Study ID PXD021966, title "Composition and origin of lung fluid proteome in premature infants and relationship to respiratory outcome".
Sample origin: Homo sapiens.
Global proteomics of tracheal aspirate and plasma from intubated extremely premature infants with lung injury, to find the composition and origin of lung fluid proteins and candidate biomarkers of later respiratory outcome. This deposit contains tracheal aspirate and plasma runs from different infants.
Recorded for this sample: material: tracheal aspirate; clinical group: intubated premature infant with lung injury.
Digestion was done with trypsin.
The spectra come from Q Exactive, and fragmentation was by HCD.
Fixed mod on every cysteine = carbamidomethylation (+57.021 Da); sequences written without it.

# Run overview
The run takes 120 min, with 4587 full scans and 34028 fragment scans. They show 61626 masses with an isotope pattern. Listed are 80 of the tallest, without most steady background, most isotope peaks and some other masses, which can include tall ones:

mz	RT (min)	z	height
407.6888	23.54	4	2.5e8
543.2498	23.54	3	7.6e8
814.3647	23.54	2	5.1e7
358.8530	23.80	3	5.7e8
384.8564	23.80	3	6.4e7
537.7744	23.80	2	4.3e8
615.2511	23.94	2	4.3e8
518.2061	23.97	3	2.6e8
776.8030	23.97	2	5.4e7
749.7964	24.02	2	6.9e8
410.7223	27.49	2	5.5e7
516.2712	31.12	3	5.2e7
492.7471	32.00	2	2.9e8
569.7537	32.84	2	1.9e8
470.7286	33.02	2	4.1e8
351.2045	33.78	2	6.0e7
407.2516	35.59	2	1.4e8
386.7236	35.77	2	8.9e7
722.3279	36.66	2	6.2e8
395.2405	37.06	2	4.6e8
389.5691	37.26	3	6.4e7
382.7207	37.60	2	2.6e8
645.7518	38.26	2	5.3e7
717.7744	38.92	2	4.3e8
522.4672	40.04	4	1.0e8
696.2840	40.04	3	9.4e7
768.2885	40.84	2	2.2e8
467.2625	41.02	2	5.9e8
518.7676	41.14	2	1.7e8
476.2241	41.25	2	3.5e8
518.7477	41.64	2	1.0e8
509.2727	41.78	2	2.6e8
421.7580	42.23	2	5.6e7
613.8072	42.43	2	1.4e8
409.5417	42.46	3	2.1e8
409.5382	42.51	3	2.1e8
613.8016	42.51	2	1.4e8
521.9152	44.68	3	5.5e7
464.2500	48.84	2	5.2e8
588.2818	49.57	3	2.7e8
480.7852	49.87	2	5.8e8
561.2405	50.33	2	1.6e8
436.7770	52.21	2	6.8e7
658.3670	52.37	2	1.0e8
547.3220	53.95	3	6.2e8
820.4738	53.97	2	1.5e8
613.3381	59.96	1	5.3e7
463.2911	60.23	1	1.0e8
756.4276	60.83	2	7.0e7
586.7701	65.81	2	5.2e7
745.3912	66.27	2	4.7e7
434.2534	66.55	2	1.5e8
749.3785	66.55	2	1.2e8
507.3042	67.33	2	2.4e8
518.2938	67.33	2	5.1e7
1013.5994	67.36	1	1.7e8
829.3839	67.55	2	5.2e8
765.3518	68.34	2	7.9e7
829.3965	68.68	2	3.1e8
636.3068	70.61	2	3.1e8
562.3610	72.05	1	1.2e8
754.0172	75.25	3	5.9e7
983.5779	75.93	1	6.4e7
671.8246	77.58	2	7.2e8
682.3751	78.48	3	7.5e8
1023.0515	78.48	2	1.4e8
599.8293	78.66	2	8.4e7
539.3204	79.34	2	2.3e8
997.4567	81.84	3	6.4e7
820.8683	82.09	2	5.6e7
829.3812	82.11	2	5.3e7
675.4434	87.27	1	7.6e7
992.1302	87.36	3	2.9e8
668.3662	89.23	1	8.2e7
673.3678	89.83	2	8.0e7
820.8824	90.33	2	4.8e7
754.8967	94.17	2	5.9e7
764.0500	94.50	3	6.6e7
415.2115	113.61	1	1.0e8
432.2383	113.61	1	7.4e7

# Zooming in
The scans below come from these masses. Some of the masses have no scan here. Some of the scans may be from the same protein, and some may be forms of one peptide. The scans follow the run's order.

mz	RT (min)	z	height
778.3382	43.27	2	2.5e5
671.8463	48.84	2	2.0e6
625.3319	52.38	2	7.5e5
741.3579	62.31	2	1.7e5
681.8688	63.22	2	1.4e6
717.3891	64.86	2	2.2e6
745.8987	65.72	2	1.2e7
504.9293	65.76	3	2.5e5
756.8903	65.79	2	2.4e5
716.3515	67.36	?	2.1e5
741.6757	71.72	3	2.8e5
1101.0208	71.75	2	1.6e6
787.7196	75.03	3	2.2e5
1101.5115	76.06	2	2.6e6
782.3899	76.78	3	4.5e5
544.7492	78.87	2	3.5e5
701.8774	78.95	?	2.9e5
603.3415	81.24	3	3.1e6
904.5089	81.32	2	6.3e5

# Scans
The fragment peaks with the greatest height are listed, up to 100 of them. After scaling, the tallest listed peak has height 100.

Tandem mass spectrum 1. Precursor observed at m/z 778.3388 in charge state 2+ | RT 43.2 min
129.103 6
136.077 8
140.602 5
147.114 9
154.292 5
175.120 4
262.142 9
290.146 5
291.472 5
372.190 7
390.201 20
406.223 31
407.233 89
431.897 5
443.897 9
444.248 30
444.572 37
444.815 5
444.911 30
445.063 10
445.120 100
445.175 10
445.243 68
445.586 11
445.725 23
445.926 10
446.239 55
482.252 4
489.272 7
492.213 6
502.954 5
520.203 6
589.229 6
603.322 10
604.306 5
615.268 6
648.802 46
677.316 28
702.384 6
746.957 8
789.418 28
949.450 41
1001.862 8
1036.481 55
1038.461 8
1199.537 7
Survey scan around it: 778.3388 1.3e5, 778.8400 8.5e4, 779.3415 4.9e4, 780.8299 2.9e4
Annotated peaks: y1 147.114, y2 262.142, y3 390.201, y4 489.272, y5 603.322, y6 702.384, y7 789.418, y8 949.450, y9 1036.481, y10 1199.537, y11²⁺ 648.802, y12²⁺ 677.316, b5 520.203, y1-H2O 129.103, y3-H2O 372.190, b6-H2O 589.229, a5 492.213, Y immonium 136.077
Peptide: DSGPYSCSVNVQDK
Probability: 0.99

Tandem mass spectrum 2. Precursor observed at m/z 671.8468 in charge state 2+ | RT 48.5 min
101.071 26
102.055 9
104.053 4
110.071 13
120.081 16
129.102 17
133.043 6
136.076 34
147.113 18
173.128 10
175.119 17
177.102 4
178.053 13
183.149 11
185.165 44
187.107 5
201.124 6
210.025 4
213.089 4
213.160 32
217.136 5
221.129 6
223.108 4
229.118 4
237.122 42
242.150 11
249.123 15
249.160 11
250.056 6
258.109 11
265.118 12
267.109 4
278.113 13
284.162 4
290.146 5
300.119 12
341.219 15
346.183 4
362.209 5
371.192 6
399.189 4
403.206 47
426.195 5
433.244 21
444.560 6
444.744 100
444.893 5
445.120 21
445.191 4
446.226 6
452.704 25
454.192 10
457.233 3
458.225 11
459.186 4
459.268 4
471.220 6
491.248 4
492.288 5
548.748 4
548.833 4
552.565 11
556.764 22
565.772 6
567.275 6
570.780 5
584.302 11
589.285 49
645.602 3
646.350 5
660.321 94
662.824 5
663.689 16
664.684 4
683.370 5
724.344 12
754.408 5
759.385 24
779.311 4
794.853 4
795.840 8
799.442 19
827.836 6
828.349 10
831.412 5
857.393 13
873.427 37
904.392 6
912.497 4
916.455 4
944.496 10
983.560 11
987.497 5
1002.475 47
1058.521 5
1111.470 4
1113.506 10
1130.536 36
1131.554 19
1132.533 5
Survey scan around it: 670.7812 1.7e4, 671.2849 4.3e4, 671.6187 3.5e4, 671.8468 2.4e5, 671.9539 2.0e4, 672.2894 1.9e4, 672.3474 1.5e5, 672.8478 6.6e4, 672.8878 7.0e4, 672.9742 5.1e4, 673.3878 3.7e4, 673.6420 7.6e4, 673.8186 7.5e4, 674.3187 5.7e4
Annotated peaks: no ion series assigned
Peptide: not identified

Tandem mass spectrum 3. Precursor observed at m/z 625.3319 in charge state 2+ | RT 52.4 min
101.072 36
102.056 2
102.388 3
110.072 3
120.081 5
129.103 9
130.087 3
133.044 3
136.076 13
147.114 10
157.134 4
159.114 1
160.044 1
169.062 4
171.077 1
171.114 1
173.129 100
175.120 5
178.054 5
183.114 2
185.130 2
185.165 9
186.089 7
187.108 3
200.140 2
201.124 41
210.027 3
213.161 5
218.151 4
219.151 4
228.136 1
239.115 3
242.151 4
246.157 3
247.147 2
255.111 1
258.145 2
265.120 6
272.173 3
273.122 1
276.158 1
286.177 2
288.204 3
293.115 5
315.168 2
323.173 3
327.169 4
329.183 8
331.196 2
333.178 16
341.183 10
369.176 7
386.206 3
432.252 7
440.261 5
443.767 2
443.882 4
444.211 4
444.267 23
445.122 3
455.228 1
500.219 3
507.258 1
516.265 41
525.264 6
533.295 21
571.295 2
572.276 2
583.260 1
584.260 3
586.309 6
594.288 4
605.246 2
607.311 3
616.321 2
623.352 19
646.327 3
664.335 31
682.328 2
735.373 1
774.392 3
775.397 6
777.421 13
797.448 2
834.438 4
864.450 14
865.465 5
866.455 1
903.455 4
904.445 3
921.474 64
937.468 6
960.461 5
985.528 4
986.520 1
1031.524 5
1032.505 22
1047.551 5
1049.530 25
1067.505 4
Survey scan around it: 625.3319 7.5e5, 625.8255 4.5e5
Annotated peaks: y1 147.114, y2 276.158, y3 333.178, y4 432.252, y5 533.295, y6 664.335, y7 777.421, y8 864.450, y9 921.474, y10 1049.530, y10²⁺ 525.264, b2 201.124, b3 329.183, b4 386.206, y1-H2O 129.103, y1-NH3 130.087, y2-H2O 258.145, y3-H2O 315.168, y5-NH3 516.265, y6-H2O 646.327, y9-H2O 903.455, y9-NH3 904.445, y10-H2O 1031.524, y10-NH3 1032.505, b2-H2O 183.114, b4-NH3 369.176, b5-H2O 455.228, a2 173.129, precursor-H2O²⁺ 616.321, int QG 186.089, int LQ 242.151, int QGS-H2O 255.111, int QGS 273.122, Q immonium 101.072, E immonium 102.056
Peptide: SLQGSIMTVGEK
Probability: 0.90

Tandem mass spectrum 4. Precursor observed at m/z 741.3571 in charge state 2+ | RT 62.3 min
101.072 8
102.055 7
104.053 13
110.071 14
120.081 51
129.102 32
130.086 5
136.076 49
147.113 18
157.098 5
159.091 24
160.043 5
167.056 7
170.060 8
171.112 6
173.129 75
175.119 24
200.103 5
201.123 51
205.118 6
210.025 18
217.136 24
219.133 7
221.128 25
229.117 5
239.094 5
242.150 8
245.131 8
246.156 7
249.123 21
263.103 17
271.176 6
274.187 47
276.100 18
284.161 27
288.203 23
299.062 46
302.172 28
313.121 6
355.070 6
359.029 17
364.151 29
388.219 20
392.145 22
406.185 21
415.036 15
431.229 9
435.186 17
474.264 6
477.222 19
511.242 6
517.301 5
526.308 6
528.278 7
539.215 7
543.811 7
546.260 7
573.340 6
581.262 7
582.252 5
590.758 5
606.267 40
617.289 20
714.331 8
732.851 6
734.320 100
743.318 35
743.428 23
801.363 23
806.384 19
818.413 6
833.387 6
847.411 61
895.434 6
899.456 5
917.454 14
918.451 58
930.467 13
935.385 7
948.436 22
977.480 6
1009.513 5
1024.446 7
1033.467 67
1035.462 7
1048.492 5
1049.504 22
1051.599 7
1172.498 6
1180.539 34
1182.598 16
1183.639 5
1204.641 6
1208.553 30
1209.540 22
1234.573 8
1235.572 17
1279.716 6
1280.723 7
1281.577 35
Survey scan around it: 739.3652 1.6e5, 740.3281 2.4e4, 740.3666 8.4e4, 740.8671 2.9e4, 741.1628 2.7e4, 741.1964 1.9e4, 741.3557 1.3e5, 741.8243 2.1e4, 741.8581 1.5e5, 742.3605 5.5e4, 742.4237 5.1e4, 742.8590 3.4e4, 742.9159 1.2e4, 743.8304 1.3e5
Annotated peaks: y1 175.119, y2 246.156, y3 406.185, y4 477.222, y5 606.267, y6 734.320, y7 847.411, y8 918.451, y9 1033.467, y10 1180.539, y11 1281.577, b2 201.123, b3 302.172, y10-NH3²⁺ 582.252, b3-H2O 284.161, b4-H2O 431.229, b5-H2O 546.260, b6-H2O 617.289, a2 173.129, precursor-NH3²⁺ 732.851, int TF-CO 221.128, int IQ 242.150, int TF 249.123, int FD 263.103, int TFD 364.151, int TFDA 435.186, Q immonium 101.072, E immonium 102.055, F immonium 120.081
Peptide: SITFDAIQEACAR
Probability: 0.99

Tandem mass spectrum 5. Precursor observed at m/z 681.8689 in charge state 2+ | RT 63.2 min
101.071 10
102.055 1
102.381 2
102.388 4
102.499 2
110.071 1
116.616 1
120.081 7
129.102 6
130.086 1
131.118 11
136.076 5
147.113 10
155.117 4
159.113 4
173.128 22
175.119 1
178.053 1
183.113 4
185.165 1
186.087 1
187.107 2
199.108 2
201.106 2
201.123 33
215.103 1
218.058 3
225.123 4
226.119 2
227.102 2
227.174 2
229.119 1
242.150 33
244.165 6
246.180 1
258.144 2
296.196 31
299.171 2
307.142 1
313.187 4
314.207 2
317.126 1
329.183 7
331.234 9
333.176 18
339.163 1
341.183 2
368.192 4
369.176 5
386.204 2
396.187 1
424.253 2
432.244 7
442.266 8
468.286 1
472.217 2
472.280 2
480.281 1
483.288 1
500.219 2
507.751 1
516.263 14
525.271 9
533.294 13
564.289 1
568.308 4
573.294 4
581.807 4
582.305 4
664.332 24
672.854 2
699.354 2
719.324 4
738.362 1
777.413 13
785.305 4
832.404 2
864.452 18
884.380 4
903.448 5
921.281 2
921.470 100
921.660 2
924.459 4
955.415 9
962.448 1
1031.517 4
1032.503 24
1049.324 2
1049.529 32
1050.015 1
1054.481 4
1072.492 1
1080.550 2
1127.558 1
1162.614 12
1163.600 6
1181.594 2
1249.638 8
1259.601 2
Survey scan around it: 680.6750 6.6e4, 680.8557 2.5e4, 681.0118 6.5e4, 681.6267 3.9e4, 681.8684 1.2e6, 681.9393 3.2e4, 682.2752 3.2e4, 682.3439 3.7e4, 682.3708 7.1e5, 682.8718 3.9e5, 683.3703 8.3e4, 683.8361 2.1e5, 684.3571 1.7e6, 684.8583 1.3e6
Relative to scan 3, this peptide measures about 113.07 Da heavier. Shared peaks include that scan's y4, y5, y6, y7, y8, y9, y10 and y10²⁺. Shifted by that mass: scan 3's b2 to 314.207 (b3 here), b3 to 442.266 (b4 here).
Annotated peaks: y1 147.113, y3 333.176, y4 432.244, y5 533.294, y6 664.332, y7 777.413, y8 864.452, y9 921.470, y10 1049.529, y10²⁺ 525.271, y11 1162.614, y11²⁺ 581.807, y12 1249.638, b2 201.123, b3 314.207, b4 442.266, y1-H2O 129.102, y1-NH3 130.086, y2-H2O 258.144, y5-NH3 516.263, y10-H2O 1031.517, y10-NH3 1032.503, y11-NH3²⁺ 573.294, b2-H2O 183.113, b3-H2O 296.196, b4-H2O 424.253, b6-H2O 568.308, a2 173.128, int QG 186.087, int LQ 242.150, int LQG 299.171, int SLQ 329.183, int SLQG 386.204, Q immonium 101.071, E immonium 102.055, y11²⁺ M+1 582.305
Peptide: LSLQGSIMTVGEK
Probability: 0.99

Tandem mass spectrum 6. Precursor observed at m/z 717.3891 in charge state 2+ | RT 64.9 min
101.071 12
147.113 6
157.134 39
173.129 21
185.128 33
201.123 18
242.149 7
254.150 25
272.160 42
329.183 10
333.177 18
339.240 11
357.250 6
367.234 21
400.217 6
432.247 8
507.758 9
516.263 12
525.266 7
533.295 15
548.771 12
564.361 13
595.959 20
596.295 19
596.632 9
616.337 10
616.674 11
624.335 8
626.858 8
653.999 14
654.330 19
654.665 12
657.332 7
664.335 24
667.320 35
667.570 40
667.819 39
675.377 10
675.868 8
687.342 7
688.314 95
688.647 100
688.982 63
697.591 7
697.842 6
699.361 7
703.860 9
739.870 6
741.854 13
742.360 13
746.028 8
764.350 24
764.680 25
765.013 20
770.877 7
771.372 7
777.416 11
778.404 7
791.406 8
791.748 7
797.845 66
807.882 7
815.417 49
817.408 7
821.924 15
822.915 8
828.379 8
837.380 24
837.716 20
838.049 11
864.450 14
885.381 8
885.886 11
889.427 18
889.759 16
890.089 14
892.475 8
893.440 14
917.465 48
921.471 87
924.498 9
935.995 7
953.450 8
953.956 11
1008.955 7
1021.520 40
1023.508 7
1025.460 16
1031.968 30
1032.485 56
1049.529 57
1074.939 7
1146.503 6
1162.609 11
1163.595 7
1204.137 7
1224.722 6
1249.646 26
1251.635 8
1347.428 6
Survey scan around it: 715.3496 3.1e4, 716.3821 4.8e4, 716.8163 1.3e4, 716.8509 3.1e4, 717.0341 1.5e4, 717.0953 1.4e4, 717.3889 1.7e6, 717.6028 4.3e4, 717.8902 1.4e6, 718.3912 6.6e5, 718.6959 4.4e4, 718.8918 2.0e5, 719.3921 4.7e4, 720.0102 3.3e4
Against scan 5, this peptide measures about 71.04 Da heavier. The peaks in common include that scan's y6, y7, y8, y9, y10, y10²⁺, y11 and y12. Moved by the same mass: scan 5's b2 to 272.160 (b3 here).
Annotated peaks: y1 147.113, y3 333.177, y4 432.247, y5 533.295, y6 664.335, y7 777.416, y8 864.450, y9 921.471, y10 1049.529, y10²⁺ 525.266, y11 1162.609, y12 1249.646, b2 185.128, b3 272.160, y5-NH3 516.263, b3-H2O 254.150, b4-H2O 367.234, a2 157.134, int SLQ 329.183, Q immonium 101.071
Peptide: ALSLQGSIMTVGEK
Probability: 0.99

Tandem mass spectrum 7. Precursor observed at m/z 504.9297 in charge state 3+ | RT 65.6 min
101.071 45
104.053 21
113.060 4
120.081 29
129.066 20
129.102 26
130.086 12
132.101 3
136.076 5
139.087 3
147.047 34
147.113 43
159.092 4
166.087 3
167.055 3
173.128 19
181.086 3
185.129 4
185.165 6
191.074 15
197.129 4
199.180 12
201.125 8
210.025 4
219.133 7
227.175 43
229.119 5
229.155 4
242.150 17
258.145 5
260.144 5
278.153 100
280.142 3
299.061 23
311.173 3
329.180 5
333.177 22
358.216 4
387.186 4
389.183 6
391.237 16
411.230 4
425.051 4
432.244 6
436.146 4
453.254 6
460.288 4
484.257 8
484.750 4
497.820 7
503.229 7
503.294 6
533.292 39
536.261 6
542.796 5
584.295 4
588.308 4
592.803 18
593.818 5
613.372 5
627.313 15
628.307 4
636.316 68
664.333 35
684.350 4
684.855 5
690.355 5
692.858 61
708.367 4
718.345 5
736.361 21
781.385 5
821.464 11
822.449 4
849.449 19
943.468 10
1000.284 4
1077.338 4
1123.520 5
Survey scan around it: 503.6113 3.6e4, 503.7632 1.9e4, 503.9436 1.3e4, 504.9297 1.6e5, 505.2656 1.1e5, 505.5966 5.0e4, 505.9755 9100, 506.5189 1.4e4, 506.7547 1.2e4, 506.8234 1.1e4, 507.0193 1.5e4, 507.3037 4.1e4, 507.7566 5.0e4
Annotated peaks: no ion series assigned
Peptide: unknown

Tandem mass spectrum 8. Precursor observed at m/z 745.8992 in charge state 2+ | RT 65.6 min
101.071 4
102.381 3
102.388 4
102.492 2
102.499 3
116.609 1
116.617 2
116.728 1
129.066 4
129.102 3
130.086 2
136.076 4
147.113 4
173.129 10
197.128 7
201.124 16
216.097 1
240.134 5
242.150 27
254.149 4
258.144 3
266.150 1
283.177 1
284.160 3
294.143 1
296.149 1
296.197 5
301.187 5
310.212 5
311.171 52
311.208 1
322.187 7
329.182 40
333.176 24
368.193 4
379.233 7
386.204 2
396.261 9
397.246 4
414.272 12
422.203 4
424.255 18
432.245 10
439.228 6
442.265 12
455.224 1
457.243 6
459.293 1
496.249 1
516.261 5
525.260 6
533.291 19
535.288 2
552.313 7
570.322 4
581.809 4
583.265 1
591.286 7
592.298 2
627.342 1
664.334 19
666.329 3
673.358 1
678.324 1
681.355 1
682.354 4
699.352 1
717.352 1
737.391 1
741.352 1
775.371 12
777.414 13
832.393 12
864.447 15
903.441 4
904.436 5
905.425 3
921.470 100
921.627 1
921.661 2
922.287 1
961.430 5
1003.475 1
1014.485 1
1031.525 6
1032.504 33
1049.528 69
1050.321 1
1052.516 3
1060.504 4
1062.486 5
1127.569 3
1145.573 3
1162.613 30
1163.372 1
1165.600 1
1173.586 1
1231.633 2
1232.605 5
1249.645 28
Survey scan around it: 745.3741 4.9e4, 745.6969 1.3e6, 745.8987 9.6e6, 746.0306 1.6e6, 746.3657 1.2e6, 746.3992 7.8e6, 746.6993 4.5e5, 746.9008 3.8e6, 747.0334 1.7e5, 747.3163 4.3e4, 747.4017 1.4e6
Against scan 6, this peptide measures about 57.02 Da heavier. The peaks in common include scan 6's y5, y6, y7, y8, y9, y10, y11 and y12. Moved by the same mass: that scan's b2 to 242.150 (b3 here), b3 to 329.182 (b4 here).
Annotated peaks: y1 147.113, y3 333.176, y4 432.245, y5 533.291, y6 664.334, y7 777.414, y8 864.447, y9 921.470, y10 1049.528, y11 1162.613, y11²⁺ 581.809, y12 1249.645, b2 129.066, b3 242.150, b4 329.182, b5 442.265, b6 570.322, b7 627.342, y1-H2O 129.102, y1-NH3 130.086, y2-H2O 258.144, y5-NH3 516.261, y9-NH3 904.436, y10-H2O 1031.525, y10-NH3 1032.504, y12-H2O 1231.633, y13-NH3²⁺ 673.358, b4-H2O 311.171, b5-H2O 424.255, b6-H2O 552.313, a2 101.071, a4 301.187, a5 414.272, int LS-CO 173.129, int LS 201.124, int SLQG 386.204
Peptide: GALSLQGSIMTVGEK
Probability: 0.99
Another precursor seems to contribute: KYNTYAYVGLTEGPSPGDFR [z=3] - y2 322.187, y5 591.286, y6 678.324, b6 741.352, y7 775.371, y8 832.393, y9 961.430, b9 1060.504, y10 1062.486, b10 1173.586

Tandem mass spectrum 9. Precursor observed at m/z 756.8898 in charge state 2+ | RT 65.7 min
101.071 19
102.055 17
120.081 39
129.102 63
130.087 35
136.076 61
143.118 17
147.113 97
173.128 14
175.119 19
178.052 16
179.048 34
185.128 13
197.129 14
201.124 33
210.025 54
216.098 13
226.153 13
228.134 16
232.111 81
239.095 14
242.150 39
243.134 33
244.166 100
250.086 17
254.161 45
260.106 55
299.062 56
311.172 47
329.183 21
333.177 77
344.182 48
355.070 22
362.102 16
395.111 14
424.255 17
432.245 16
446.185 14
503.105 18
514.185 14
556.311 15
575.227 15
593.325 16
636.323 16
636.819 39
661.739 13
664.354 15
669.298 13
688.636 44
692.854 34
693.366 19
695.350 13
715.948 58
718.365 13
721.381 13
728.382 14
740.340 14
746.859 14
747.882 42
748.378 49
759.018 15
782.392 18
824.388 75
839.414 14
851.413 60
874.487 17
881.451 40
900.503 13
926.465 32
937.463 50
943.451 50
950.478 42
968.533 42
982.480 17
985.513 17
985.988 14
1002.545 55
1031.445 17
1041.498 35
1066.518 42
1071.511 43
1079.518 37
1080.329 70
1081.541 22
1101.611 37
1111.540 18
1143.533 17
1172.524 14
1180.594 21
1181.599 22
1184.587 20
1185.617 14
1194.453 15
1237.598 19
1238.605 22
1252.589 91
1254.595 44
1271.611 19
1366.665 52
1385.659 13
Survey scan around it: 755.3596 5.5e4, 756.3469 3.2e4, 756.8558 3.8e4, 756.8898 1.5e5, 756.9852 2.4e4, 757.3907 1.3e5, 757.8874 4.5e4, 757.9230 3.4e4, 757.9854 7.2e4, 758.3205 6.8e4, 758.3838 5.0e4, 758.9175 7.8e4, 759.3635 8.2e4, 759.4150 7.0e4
Annotated peaks: no ion series assigned
Peptide: no confident match

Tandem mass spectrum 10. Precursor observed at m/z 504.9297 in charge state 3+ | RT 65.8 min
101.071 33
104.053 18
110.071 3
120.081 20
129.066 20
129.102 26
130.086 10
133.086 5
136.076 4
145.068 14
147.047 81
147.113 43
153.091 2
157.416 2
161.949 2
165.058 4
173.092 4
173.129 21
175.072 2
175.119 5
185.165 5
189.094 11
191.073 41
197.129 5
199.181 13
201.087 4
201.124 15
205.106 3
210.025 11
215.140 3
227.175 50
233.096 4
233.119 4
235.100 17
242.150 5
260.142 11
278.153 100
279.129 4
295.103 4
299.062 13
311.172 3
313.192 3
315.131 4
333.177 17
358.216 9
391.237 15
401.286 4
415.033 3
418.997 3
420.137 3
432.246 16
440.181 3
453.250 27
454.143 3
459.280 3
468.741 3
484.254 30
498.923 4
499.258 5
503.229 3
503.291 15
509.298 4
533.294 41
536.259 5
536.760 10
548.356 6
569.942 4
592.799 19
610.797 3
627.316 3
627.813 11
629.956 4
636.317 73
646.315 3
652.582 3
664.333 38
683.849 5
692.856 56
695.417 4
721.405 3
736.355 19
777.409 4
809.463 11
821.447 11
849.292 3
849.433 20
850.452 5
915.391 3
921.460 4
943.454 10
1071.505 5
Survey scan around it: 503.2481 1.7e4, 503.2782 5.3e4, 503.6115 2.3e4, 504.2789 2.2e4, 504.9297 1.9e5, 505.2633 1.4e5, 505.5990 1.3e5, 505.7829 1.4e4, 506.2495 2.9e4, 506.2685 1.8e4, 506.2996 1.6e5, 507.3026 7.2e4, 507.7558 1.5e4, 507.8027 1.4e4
Annotated peaks: no ion series assigned
Peptide: no confident match

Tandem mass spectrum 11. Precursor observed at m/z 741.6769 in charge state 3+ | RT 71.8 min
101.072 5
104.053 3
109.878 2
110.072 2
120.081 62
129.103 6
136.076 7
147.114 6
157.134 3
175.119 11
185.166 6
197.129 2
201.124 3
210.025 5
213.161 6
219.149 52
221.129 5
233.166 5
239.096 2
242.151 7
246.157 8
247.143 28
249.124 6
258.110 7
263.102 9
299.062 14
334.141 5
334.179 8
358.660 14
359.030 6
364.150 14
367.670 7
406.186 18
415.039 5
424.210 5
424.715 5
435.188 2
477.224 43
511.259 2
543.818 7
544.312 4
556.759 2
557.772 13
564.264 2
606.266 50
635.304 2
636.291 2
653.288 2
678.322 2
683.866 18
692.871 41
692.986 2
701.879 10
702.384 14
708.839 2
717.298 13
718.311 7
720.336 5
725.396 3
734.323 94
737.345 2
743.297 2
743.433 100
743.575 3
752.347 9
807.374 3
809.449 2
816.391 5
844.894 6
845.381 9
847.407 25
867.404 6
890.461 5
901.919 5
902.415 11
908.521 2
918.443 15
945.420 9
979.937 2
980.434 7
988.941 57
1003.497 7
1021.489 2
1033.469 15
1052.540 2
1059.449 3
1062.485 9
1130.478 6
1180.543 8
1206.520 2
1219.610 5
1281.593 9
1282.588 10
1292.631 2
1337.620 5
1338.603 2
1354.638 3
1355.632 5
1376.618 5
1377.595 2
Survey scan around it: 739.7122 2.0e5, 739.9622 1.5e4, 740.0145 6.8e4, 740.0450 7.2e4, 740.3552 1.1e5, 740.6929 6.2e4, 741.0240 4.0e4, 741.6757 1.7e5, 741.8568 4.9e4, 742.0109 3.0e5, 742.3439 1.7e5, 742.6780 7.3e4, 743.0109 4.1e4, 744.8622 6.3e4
Annotated peaks: no ion series assigned
Peptide: unassigned

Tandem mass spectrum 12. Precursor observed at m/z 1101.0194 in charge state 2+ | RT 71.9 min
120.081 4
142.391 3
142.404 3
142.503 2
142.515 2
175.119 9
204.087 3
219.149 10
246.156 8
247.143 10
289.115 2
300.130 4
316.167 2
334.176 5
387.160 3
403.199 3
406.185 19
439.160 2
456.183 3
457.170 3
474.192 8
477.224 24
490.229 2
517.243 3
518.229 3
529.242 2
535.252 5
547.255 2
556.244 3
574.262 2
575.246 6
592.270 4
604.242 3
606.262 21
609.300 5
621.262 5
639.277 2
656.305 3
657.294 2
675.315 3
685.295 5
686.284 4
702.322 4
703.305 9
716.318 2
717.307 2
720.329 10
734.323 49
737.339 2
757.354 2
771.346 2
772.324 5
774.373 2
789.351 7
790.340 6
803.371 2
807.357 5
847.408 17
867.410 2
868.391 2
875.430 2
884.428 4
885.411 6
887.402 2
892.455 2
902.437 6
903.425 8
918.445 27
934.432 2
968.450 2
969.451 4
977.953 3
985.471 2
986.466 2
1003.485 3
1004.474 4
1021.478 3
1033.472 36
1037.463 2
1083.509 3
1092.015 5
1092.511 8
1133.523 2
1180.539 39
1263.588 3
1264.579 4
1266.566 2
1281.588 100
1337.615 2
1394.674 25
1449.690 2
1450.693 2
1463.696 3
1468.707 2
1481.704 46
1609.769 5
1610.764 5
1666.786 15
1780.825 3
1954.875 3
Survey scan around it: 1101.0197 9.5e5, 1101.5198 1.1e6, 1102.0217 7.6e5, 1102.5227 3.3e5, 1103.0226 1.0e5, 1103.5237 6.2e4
Compared with scan 4, the neutral mass is about 719.32 Da heavier. The peaks in common include that scan's y4, y5, y6, y7, y8, y9, y10 and y11.
Annotated peaks: y1 175.119, y2 246.156, y3 406.185, y4 477.224, y5 606.262, y6 734.323, y7 847.408, y8 918.445, y9 1033.472, y10 1180.539, y11 1281.588, y12 1394.674, y13 1481.704, y14 1609.769, y15 1666.786, y16 1780.825, y17²⁺ 934.432, y18 1954.875, y18²⁺ 977.953, b2 247.143, b3 334.176, b5 535.252, b6 592.270, b7 720.329, b8 807.357, y6-H2O 716.318, y11-H2O 1263.588, y13-H2O 1463.696, b3-H2O 316.167, b4-H2O 403.199, b5-H2O 517.243, b5-NH3 518.229, b6-H2O 574.262, b6-NH3 575.246, b7-H2O 702.322, b7-NH3 703.305, b8-H2O 789.351, b8-NH3 790.340, b9-H2O 902.437, b9-NH3 903.425, b10-H2O 1003.485, b10-NH3 1004.474, b12-NH3 1266.566, b14-H2O 1449.690, b14-NH3 1450.693, a2 219.149, precursor-H2O²⁺ 1092.015, precursor-NH3²⁺ 1092.511, int SSN 289.115, int NGQ 300.130, int SNGQ 387.160, F immonium 120.081, y14 M+1 1610.764
Peptide: VFSSNGQSITFDAIQEACAR
Probability: 0.99

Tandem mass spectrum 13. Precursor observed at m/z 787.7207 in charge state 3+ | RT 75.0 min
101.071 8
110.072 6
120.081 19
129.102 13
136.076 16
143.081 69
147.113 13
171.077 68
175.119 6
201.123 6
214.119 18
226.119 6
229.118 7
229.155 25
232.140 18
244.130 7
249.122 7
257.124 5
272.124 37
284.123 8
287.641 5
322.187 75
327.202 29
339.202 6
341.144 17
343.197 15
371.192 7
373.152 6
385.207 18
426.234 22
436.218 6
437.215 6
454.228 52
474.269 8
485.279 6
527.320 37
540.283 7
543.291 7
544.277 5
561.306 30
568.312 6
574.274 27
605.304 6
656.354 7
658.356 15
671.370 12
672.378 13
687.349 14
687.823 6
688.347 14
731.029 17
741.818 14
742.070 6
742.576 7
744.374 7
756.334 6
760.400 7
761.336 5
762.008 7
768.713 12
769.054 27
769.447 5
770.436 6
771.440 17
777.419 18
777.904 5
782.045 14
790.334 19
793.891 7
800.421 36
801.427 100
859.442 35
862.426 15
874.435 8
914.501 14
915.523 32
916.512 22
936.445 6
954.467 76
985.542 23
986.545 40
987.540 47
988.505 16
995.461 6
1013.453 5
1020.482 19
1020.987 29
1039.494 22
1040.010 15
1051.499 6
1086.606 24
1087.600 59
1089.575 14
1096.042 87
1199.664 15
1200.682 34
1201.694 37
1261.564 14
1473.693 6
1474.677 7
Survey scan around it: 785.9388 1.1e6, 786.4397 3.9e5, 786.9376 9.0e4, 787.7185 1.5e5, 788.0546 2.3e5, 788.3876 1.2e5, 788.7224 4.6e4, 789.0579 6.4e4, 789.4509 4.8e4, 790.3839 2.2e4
Annotated peaks: y1 175.119, y2 322.187, y3 437.215, y4 574.274, y4²⁺ 287.641, y5 687.349, y7 859.442, y12 1473.693, y13²⁺ 793.891, y14²⁺ 862.426, y16²⁺ 954.467, y19²⁺ 1096.042, y19³⁺ 731.029, y20³⁺ 768.713, b2 171.077, b3 284.123, b4 341.144, b5 454.228, b12 1261.564, b13²⁺ 687.823, b19²⁺ 1020.482, b5-H2O 436.218, a2 143.081, a5 426.234, precursor-NH3³⁺ 782.045, int ELQ 371.192, int P[Oxidation]GLP[Oxidation]AH 605.304, Q immonium 101.071, H immonium 110.072, F immonium 120.081, y20³⁺ M+1 769.054, b19²⁺ M+1 1020.987
Peptide: GP[Oxidation]P[Oxidation]GLP[Oxidation]AHLDEELQATLHDFR
Probability: 0.70
Could also be: something unlisted (prob. 0.30)

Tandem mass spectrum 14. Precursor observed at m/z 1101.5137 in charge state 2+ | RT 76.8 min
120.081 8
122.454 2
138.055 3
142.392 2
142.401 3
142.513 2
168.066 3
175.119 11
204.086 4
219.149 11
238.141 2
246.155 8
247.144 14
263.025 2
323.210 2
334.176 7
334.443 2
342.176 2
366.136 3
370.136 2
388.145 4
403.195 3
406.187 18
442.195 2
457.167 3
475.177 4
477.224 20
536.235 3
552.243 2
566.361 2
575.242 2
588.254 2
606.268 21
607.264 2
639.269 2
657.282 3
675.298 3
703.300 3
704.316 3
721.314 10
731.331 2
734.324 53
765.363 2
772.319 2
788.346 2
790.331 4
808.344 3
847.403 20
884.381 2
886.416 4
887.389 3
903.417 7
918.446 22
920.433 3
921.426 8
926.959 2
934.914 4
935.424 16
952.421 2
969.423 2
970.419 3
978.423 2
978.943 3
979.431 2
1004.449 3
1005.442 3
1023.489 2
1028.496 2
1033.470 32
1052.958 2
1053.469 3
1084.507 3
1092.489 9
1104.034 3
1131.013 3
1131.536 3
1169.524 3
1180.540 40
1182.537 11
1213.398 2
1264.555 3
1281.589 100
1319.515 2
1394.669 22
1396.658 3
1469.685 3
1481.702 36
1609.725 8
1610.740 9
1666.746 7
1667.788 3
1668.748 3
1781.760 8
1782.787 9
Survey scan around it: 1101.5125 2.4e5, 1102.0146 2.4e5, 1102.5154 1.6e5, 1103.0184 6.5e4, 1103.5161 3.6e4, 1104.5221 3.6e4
Relative to scan 12, the neutral mass is about 0.99 Da heavier. Shared peaks include scan 12's y6, y7, y8, y9, y10, y11, y12 and y13. Moved by the same mass: scan 12's b5 to 536.235, b7 to 721.314, b8 to 808.344.
Annotated peaks: y1 175.119, y2 246.155, y3 406.187, y4 477.224, y5 606.268, y6 734.324, y7 847.403, y8 918.446, y9 1033.470, y10 1180.540, y11 1281.589, y12 1394.669, y13 1481.702, b2 247.144, b3 334.176, b5 536.235, b7 721.314, b8 808.344, b9 921.426, y5-H2O 588.254, y11-NH3 1264.555, b4-H2O 403.195, b6-H2O 575.242, b7-H2O 703.300, b8-H2O 790.331, b9-H2O 903.417, b10-NH3 1005.442, a2 219.149, int SN[Deamidated]GQ 388.145, F immonium 120.081
Peptide: VFSSN[Deamidated]GQSITFDAIQEACAR
Probability: 0.75
Could also be: VFSSNGQ[Deamidated]SITFDAIQEACAR (prob. 0.20)

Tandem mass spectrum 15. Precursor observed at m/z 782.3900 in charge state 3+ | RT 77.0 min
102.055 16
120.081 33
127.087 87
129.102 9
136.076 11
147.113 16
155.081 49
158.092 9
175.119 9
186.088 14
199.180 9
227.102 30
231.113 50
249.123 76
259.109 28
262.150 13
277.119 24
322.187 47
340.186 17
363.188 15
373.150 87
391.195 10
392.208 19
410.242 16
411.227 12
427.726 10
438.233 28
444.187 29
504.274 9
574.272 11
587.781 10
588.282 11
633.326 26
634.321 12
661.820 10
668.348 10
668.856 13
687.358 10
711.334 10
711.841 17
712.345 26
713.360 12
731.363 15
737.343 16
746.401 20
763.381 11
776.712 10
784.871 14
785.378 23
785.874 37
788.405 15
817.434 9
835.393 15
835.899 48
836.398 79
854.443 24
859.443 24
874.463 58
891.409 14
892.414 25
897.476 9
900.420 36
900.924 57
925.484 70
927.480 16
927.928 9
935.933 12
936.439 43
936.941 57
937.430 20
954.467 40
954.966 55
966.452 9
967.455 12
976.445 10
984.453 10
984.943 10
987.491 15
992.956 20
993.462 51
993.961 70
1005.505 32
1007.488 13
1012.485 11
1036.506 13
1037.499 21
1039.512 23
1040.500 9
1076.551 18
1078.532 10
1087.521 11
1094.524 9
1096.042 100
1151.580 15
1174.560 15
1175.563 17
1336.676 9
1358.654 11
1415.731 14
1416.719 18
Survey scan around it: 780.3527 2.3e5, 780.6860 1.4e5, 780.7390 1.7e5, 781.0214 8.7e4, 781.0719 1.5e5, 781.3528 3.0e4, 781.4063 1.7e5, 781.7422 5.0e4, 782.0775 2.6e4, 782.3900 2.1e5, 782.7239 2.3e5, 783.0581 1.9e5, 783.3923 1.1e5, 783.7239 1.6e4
Annotated peaks: y1 175.119, y2 322.187, y4 574.272, y5 687.358, y6 788.405, y7 859.443, y12²⁺ 737.343, y16²⁺ 954.467, y18²⁺ 1039.512, y19²⁺ 1096.042, y20³⁺ 763.381, b2 155.081, b5 438.233, b10 987.491, b13 1358.654, b18²⁺ 954.966, b19²⁺ 1012.485, y1-NH3 158.092, y13-NH3²⁺ 785.378, y19-NH3²⁺ 1087.521, b9-H2O 854.443, b9-H2O²⁺ 427.726, a2 127.087, a5 410.242, precursor-NH3³⁺ 776.712, E immonium 102.055, F immonium 120.081, y13-NH3²⁺ M+1 785.874
Peptide: GPP[Oxidation]GLP[Oxidation]AHLDEELQATLHDFR
Probability: 0.60
Could also be: GPP[Oxidation]GLPAH[Oxidation]LDEELQATLHDFR (prob. 0.10); something unlisted (prob. 0.30)

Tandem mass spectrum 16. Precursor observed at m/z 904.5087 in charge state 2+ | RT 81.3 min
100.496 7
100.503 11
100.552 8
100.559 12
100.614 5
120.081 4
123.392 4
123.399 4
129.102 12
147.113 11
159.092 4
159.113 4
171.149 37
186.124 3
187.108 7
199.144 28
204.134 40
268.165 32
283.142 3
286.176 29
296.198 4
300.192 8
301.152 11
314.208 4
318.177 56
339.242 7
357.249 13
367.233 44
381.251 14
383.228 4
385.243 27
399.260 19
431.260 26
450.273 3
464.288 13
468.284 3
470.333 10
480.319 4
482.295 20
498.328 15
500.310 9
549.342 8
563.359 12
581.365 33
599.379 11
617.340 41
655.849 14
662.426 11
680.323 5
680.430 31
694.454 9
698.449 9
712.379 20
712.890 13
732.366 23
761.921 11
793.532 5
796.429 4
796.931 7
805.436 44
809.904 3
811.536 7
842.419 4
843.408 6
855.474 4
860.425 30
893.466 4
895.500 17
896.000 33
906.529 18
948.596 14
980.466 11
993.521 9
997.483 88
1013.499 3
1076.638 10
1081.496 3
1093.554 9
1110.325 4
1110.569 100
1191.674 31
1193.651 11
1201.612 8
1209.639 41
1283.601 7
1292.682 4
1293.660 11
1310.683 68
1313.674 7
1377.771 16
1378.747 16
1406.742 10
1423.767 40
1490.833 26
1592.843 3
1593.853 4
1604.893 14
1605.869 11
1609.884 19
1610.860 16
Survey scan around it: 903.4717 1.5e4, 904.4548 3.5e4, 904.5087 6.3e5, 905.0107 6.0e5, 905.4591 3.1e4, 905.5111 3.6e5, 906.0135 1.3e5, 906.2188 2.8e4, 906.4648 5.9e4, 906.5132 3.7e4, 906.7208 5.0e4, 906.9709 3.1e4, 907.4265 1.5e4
Annotated peaks: y1 147.113, y2 204.134, y3 318.177, y4 431.260, y5 617.340, y6 732.366, y7 860.425, y8 997.483, y9 1110.569, y10 1209.639, y11 1310.683, y11²⁺ 655.849, y12 1423.767, y12²⁺ 712.379, y13²⁺ 761.921, y14 1609.884, y14²⁺ 805.436, b2 199.144, b3 286.176, b4 385.243, b5 498.328, b6 599.379, b7 698.449, b8 811.536, b9 948.596, b10 1076.638, b11 1191.674, b13 1490.833, b14 1604.893, y1-H2O 129.102, y2-H2O 186.124, y2-NH3 187.108, y3-NH3 301.152, y7-H2O 842.419, y7-NH3 843.408, y8-NH3 980.466, y9-NH3 1093.554, y11-H2O 1292.682, y11-NH3 1293.660, y12-NH3 1406.742, y14-NH3 1592.843, y14-H2O²⁺ 796.429, y14-NH3²⁺ 796.931, b3-H2O 268.165, b4-H2O 367.233, b5-H2O 480.319, b6-H2O 581.365, b7-H2O 680.430, a2 171.149, a4 357.249, a5 470.333, precursor-H2O²⁺ 895.500, precursor-NH3²⁺ 896.000, int VLT-H2O 296.198, int SVL 300.192, int VLT 314.208, int VSVL 399.260, W immonium 159.092, y14-NH3 M+1 1593.853
Peptide: VVSVLTVLHQDWLNGK
Probability: 0.99

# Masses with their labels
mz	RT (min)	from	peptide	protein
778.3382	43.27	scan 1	DSGPYSCSVNVQDK	ESAM
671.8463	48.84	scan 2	unknown	-
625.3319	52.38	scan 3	SLQGSIMTVGEK	SFTPA1 (or a close relative)
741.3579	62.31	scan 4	SITFDAIQEACAR	SFTPA1 (or a close relative)
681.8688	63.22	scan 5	LSLQGSIMTVGEK	SFTPA1 (or a close relative)
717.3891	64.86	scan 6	ALSLQGSIMTVGEK	SFTPA1 (or a close relative)
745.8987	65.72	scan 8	GALSLQGSIMTVGEK	SFTPA1 (or a close relative)
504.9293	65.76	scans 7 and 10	unknown	-
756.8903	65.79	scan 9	unknown	-
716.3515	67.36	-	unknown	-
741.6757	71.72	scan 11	unknown	-
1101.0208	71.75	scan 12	VFSSNGQSITFDAIQEACAR	SFTPA1 (or a close relative)
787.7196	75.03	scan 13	GP[Oxidation]P[Oxidation]GLP[Oxidation]AHLDEELQATLHDFR (uncertain)	SFTPA1 (or a close relative), if the peptide is right
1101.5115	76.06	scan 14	VFSSN[Deamidated]GQSITFDAIQEACAR (site uncertain)	SFTPA1 (or a close relative)
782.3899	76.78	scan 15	GPP[Oxidation]GLP[Oxidation]AHLDEELQATLHDFR (uncertain)	SFTPA1 (or a close relative), if the peptide is right
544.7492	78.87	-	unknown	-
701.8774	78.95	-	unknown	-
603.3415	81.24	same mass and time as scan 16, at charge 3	VVSVLTVLHQDWLNGK	Immunoglobulin gamma-1 heavy chain (P0DOX5) (or a close relative)
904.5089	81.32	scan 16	VVSVLTVLHQDWLNGK	Immunoglobulin gamma-1 heavy chain (P0DOX5) (or a close relative)

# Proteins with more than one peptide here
- Scans 3, 4, 5, 6, 8, 12 and 14: 6 peptides of Pulmonary surfactant-associated protein A1 (SFTPA1, Q8IWL2). These scans cover residues 123-157 of its 248 residues. Each could also come from a close relative. Scans 13 and 15 may belong here too.